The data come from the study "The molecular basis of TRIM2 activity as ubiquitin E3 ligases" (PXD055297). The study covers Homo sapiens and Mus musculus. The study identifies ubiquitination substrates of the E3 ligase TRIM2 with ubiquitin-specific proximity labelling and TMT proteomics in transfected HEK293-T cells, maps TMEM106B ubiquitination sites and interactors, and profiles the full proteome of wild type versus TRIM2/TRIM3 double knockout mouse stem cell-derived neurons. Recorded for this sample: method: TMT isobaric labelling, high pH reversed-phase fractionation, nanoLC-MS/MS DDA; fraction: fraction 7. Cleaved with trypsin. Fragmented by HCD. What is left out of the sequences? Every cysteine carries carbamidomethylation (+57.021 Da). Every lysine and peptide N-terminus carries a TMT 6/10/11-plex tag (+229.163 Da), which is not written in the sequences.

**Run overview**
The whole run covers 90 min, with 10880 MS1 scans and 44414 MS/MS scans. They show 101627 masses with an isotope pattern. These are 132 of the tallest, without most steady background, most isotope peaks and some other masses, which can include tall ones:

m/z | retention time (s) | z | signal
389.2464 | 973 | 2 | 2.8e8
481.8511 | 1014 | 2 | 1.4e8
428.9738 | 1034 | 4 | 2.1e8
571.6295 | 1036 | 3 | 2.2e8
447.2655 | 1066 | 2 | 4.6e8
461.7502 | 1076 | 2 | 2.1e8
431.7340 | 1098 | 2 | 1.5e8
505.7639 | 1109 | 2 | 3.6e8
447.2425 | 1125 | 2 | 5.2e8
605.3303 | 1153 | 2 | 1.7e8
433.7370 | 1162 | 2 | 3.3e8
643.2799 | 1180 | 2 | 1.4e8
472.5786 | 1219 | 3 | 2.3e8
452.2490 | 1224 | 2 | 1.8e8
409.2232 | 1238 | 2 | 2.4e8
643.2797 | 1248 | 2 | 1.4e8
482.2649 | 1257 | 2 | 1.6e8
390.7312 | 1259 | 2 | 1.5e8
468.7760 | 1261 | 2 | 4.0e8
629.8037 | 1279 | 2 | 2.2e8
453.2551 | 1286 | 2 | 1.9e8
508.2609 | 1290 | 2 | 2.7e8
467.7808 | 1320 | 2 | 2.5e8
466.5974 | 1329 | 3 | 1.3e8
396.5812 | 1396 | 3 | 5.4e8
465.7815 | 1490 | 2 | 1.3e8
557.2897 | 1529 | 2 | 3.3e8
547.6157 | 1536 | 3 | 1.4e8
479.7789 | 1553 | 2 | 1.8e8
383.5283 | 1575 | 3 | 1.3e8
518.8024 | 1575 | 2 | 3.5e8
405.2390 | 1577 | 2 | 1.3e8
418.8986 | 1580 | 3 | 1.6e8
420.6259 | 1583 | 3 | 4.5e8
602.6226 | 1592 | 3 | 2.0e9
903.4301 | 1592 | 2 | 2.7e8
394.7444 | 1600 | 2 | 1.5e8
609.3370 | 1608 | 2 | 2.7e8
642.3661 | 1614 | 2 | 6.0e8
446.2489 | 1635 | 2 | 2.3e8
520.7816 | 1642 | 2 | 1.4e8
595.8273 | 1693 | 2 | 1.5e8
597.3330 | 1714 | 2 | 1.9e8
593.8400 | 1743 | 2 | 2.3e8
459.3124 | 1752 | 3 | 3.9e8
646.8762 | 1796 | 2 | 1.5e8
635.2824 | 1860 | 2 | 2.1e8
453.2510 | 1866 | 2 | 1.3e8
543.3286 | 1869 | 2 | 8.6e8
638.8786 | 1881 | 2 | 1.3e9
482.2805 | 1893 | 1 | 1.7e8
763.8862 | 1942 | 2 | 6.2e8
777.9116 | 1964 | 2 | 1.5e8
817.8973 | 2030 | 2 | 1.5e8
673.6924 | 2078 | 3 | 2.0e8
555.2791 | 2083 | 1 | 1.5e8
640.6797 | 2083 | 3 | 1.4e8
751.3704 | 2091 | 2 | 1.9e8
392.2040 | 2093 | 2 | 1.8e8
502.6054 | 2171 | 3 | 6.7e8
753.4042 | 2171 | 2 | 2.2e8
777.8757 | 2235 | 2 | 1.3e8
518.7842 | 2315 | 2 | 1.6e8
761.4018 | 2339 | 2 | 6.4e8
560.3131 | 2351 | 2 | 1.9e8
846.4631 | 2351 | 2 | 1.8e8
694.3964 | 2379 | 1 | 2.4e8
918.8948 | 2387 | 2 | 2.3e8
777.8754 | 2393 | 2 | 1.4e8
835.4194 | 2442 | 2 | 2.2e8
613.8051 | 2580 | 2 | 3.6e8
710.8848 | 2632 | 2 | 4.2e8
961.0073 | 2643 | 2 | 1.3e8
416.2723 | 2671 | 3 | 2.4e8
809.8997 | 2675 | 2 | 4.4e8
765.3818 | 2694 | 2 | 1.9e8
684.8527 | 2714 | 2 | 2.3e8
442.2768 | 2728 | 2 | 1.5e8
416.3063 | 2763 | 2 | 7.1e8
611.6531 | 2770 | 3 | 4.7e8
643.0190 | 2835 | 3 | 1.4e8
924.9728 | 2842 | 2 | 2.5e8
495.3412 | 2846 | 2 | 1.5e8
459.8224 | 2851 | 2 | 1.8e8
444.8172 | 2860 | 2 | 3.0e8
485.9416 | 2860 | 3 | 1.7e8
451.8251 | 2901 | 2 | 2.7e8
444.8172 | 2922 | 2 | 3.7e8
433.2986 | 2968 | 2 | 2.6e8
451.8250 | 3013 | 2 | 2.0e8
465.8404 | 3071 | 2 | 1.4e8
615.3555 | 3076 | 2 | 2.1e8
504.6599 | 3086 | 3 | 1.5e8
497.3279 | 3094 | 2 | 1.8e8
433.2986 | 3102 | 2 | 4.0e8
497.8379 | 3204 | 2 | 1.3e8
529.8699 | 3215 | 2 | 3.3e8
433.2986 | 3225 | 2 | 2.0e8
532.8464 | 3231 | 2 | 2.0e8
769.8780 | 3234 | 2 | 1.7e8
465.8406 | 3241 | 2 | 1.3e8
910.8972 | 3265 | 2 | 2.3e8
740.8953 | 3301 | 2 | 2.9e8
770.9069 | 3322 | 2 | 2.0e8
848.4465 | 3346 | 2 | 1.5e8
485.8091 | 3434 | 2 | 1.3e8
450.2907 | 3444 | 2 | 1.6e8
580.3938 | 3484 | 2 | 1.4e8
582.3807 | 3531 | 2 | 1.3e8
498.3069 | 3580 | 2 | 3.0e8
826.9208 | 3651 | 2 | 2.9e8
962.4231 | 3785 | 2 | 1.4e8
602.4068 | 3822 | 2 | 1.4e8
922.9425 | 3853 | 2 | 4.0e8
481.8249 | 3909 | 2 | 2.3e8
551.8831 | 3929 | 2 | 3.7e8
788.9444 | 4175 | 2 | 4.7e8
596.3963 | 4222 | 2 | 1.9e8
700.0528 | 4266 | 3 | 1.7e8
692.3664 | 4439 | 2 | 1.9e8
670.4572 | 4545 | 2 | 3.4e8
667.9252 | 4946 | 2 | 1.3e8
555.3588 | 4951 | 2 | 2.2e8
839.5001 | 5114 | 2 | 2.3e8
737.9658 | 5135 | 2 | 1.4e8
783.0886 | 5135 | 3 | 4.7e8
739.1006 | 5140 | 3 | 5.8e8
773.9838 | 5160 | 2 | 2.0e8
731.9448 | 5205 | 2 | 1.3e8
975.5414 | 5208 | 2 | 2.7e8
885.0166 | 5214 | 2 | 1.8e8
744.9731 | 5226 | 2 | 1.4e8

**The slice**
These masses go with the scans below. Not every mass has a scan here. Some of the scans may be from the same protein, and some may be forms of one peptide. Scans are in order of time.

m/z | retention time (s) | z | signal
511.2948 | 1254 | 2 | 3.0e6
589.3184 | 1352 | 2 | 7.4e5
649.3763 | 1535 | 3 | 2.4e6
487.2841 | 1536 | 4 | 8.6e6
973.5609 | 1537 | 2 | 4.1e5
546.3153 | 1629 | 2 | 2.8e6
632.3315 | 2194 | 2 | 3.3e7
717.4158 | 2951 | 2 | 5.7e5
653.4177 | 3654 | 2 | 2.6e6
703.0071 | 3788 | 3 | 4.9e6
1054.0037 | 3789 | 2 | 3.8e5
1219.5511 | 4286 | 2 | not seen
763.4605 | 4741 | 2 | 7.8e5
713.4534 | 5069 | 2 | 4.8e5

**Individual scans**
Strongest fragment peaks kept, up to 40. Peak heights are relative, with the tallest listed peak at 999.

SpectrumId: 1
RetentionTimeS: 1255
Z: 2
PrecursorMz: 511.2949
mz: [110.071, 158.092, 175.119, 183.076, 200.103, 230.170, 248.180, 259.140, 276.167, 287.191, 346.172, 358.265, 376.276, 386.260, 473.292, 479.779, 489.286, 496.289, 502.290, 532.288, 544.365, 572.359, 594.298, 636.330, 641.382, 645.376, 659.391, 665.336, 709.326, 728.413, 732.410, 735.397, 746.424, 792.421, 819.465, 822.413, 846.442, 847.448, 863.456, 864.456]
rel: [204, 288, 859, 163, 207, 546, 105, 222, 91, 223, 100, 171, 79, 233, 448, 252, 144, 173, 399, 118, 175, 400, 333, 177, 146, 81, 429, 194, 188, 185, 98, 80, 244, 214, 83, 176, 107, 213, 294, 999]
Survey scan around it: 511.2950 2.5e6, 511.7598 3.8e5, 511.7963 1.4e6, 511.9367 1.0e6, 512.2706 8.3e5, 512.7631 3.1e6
Possible peptides:
#1 GVSVSSTR | 99%
Protein: Keratin, type I cytoskeletal 19 (Krt19, P19001) (or a close relative)
Fragment ions:
ion	m/z
y1	175.119
y2	276.167
y6	636.330
y7	735.397
b1	287.191
b2	386.260
b3	473.292
b4	572.359
b5	659.391
b6	746.424
y1-NH3	158.092
y2-NH3	259.140
y3-NH3	346.172
b5-H2O	641.382
b6-H2O	728.413
a2	358.265
a4	544.365
precursor-H2O++	502.290
intact tag	230.170

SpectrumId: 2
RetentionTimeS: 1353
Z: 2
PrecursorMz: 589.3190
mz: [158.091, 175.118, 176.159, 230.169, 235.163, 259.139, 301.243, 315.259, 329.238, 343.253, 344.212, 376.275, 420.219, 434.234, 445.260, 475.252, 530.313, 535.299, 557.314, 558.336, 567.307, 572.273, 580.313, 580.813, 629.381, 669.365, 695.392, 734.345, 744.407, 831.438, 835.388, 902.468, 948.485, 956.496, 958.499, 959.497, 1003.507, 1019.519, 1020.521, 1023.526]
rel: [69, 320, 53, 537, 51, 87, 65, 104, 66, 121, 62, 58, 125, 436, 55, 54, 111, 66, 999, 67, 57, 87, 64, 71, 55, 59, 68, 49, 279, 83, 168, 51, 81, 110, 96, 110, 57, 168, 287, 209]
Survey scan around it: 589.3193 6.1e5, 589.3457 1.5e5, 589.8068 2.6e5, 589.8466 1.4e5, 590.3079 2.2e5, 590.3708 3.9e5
Possible peptides:
#1 ITNADSATR | 99%
Protein: Stomatin (Stom, P54116)
Fragment ions:
ion	m/z
y1	175.118
y4	434.234
y7	734.345
y8	835.388
b1	343.253
b4	629.381
b5	744.407
b6	831.438
b7	902.468
y1-NH3	158.091
y2-NH3	259.139
a1	315.259
precursor-H2O++	580.313
intact tag	230.169
precursor-H2O++ iso1	580.813

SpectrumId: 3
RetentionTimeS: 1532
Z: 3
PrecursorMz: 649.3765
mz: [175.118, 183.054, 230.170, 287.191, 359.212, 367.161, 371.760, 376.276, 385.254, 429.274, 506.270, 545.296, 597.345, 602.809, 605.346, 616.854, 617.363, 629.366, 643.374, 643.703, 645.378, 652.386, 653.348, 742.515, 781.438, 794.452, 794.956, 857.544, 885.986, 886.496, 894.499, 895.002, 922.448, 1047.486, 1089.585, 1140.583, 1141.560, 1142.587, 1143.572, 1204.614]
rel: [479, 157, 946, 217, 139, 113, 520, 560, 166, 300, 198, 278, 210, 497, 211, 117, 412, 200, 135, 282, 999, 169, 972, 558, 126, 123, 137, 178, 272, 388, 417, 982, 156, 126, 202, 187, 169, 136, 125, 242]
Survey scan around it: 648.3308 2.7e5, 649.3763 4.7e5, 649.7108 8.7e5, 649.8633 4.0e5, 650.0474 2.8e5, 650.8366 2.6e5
Possible peptides:
#1 EEEKDDKPIR | 99%
Protein: 26S proteasome regulatory subunit 7 (Psmc2, P46471)
Fragment ions:
ion	m/z
y1	175.118
y3	385.254
y4	742.515
y4++	371.760
y5	857.544
y5++	429.274
y9++	794.452
b1	359.212
b5	1089.585
b5++	545.296
b6	1204.614
b6++	602.809
b7++	781.438
b9++	886.496
precursor-H2O+++	643.374
precursor-NH3+++	643.703
intact tag	230.170
y9++ iso1	794.956

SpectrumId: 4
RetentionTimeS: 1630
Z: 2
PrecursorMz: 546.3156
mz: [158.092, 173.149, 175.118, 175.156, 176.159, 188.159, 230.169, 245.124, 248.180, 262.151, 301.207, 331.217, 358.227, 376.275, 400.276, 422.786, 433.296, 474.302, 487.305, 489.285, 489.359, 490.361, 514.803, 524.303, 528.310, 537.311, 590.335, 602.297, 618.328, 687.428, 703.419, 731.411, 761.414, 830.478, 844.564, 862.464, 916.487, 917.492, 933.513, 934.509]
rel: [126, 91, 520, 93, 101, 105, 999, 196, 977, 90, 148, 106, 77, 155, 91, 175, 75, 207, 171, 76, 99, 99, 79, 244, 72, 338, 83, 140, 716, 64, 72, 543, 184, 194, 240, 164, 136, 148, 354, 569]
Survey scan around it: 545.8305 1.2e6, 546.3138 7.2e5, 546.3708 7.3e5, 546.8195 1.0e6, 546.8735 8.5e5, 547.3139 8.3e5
Possible peptides:
#1 TGTELVSR | 99%
Protein: Protein CBFA2T2 (Cbfa2t2, O70374)
Fragment ions:
ion	m/z
y1	175.118
y2	262.151
y4	474.302
y7	761.414
b1	331.217
b3	489.285
b4	618.328
b5	731.411
b6	830.478
y1-NH3	158.092
y2-NH3	245.124
a4	590.335
a5	703.419
precursor-H2O++	537.311
intact tag	230.169

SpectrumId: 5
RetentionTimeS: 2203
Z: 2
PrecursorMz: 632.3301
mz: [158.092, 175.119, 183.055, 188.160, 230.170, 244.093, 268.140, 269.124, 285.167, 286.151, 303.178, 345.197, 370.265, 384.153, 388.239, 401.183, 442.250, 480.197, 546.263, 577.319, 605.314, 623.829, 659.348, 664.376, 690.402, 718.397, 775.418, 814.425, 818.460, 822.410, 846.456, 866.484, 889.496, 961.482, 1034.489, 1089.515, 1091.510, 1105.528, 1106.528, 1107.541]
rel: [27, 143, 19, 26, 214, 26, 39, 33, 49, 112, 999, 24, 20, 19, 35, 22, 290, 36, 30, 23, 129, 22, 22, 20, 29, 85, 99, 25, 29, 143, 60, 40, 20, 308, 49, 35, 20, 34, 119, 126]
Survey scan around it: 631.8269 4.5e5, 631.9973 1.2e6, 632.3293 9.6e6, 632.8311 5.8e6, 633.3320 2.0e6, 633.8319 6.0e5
Possible peptides:
#1 PDYLGADQR | 99%
Protein: 26S proteasome regulatory subunit 7 (Psmc2, P46471)
Fragment ions:
ion	m/z
y1	175.119
y2	303.178
y5	546.263
y6	659.348
y7	822.410
b2	442.250
b3	605.314
b4	718.397
b5	775.418
b6	846.456
b7	961.482
y1-NH3	158.092
y2-H2O	285.167
y2-NH3	286.151
a3	577.319
a4	690.402
a6	818.460
int(DQ)	244.093
intact tag	230.170

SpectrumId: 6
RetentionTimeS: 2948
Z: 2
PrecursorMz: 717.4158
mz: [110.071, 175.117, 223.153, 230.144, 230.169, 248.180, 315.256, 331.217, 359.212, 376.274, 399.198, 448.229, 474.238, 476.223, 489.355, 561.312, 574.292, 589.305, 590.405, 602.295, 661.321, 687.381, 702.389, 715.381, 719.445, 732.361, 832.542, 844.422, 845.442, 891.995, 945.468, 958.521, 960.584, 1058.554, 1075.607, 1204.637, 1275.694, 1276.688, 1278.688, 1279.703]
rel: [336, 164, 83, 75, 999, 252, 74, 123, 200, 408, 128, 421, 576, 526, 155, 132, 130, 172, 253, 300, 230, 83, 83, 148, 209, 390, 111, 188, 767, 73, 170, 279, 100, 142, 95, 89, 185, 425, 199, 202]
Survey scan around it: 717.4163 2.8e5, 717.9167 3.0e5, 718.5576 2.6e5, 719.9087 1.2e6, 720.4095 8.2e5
Possible peptides:
#1 EDQIETLK | 50%
#2 EDQLETLK | 50%
Protein: Probable ATP-dependent RNA helicase DDX59 (Ddx59, Q9DBN9) (or a close relative)
Fragment ions (top candidate):
ion	m/z
y1	376.274
y2	489.355
y3	590.405
y4	719.445
y6	960.584
y7	1075.607
b1	359.212
b2	474.238
b3	602.295
b4	715.381
b5	844.422
b6	945.468
b7	1058.554
a1	331.217
a4	687.381
intact tag	230.169

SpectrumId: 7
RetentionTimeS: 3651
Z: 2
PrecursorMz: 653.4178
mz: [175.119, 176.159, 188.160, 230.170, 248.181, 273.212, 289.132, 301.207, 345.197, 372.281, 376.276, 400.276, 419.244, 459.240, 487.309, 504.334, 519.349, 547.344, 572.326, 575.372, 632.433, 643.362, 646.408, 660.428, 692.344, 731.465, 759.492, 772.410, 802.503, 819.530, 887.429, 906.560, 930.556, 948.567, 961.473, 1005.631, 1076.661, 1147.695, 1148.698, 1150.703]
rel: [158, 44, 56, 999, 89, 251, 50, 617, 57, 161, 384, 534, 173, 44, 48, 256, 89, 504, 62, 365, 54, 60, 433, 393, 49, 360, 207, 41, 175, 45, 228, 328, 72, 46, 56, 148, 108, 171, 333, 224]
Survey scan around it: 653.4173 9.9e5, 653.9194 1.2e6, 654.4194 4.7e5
Possible peptides:
#1 AVFLAAQK | 99%
Protein: Large ribosomal subunit protein uL11m (Mrpl11, Q9CQF0)
Fragment ions:
ion	m/z
y1	376.276
y2	504.334
y3	575.372
y4	646.408
y5	759.492
y6	906.560
y7	1005.631
b1	301.207
b2	400.276
b3	547.344
b4	660.428
b5	731.465
b6	802.503
b7	930.556
y2-NH3	487.309
a1	273.212
a2	372.281
a3	519.349
a4	632.433
intact tag	230.170

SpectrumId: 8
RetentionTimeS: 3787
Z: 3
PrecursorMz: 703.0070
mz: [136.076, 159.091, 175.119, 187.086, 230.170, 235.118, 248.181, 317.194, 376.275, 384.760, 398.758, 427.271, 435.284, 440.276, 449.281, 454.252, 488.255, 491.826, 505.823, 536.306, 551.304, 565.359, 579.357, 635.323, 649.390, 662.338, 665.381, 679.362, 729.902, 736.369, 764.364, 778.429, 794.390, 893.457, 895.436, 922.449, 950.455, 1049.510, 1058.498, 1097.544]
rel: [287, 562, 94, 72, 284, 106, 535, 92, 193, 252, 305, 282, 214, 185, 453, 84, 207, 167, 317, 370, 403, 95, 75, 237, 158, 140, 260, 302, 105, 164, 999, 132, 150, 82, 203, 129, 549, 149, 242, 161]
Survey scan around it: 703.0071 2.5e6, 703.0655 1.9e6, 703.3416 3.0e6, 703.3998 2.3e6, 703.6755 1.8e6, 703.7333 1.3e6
Possible peptides:
#1 EEFEWVYTDQPHAAR | 99%
Protein: Sphingolipid delta(4)-desaturase DES1 (Degs1, O09005)
Fragment ions:
ion	m/z
y1	175.119
y3	317.194
y4	454.252
y5	551.304
y6	679.362
y7	794.390
y8	895.436
y9	1058.498
b2	488.255
b3	635.323
b4	764.364
b6	1049.510
y6-NH3	662.338
a4	736.369
int(PH)	235.118
imm. Y	136.076
imm. W	159.091
intact tag	230.170

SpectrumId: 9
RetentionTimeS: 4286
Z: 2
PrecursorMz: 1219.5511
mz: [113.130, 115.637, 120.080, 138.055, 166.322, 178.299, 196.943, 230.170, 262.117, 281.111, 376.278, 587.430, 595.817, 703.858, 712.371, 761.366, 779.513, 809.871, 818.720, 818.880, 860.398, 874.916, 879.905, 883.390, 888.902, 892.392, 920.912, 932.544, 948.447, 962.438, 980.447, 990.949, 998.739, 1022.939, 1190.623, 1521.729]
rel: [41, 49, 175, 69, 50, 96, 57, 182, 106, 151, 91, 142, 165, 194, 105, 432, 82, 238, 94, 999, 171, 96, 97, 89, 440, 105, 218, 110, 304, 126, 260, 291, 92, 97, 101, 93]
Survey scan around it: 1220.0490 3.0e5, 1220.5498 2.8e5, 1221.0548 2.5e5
Possible peptides:
#1 KEESEESEDDM(ox)GFGLFD | 99%
Protein: Large ribosomal subunit protein P1 (Rplp1, P47955)
Fragment ions:
ion	m/z
y2	281.111
b1	587.430
b4	932.544
b6	1190.623
b8++	703.858
b9	1521.729
b9++	761.366
b10++	818.880
b11++	892.392
b12++	920.912
b14++	1022.939
b10-H2O++	809.871
b11-H2O++	883.390
int(GFG)	262.117
imm. F	120.080
intact tag	230.170

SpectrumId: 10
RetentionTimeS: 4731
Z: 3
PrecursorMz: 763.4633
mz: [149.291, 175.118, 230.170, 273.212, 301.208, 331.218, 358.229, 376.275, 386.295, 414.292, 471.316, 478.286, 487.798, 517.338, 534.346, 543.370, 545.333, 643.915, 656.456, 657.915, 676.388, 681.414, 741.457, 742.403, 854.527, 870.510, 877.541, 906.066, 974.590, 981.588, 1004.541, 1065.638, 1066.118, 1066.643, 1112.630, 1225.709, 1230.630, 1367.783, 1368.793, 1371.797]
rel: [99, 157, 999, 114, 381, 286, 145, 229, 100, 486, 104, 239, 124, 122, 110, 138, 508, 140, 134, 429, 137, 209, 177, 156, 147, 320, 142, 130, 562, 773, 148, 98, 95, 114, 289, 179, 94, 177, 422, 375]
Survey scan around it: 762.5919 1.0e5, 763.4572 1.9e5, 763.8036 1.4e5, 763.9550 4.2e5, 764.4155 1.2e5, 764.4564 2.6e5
Possible peptides: not identified
Some peaks fit a peptide that may have been co-isolated: ALMPVLLQGQAR/2 at m/z 763.46, with y1 175.118, b2 414.292, b3 545.333, b5 741.457, y9 981.588, y10 1112.630, y11 1225.709

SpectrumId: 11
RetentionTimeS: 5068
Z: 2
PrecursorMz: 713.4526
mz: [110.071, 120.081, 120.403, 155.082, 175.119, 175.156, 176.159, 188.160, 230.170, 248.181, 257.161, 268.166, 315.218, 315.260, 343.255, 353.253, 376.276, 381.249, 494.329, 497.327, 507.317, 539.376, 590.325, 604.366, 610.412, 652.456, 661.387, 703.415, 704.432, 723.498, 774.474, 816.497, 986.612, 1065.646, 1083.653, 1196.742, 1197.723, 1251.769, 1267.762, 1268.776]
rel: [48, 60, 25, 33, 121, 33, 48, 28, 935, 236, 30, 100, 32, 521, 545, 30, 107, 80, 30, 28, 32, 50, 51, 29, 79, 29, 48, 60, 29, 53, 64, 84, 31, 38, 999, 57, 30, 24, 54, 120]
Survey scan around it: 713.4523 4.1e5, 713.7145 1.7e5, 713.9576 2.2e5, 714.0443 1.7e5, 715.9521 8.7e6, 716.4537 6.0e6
Possible peptides:
#1 IPGIIISASAVR | 99%
Protein: DNA replication licensing factor MCM5 (Mcm5, P49718)
Fragment ions:
ion	m/z
y1	175.119
y6	590.325
y7	703.415
y8	816.497
y10	986.612
y11	1083.653
b1	343.255
b3	497.327
b4	610.412
b5	723.498
y2-NH3	257.161
y11-H2O	1065.646
a1	315.260
int(PG)	155.082
int(PGI)	268.166
int(PGII)	381.249
intact tag	230.170

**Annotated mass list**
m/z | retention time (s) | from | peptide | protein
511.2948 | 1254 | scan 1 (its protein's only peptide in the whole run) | GVSVSSTR | Krt19 (or a close relative) (rests on one peptide)
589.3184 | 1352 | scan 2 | ITNADSATR | Stom
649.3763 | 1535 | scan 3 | EEEKDDKPIR | Psmc2
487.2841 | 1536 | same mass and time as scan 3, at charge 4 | EEEKDDKPIR | Psmc2
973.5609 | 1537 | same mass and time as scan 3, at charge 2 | EEEKDDKPIR | Psmc2
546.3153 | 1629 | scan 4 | TGTELVSR | Cbfa2t2
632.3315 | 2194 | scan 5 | PDYLGADQR | Psmc2
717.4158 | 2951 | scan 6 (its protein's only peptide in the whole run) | EDQIETLK (I or L uncertain) | Ddx59 (or a close relative) (rests on one peptide)
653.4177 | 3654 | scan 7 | AVFLAAQK | Mrpl11
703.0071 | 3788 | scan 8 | EEFEWVYTDQPHAAR | Degs1
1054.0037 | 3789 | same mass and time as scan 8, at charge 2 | EEFEWVYTDQPHAAR | Degs1
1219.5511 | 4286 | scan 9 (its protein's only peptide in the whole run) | KEESEESEDDM(ox)GFGLFD | Rplp1 (rests on one peptide)
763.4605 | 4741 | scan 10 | unknown | -
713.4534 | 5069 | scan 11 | IPGIIISASAVR | Mcm5

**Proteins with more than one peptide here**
- Scans 3 and 5: 2 peptides of 26S proteasome regulatory subunit 7 (Psmc2, P46471). These scans cover residues 2-10 and 14-23 of its 433 residues.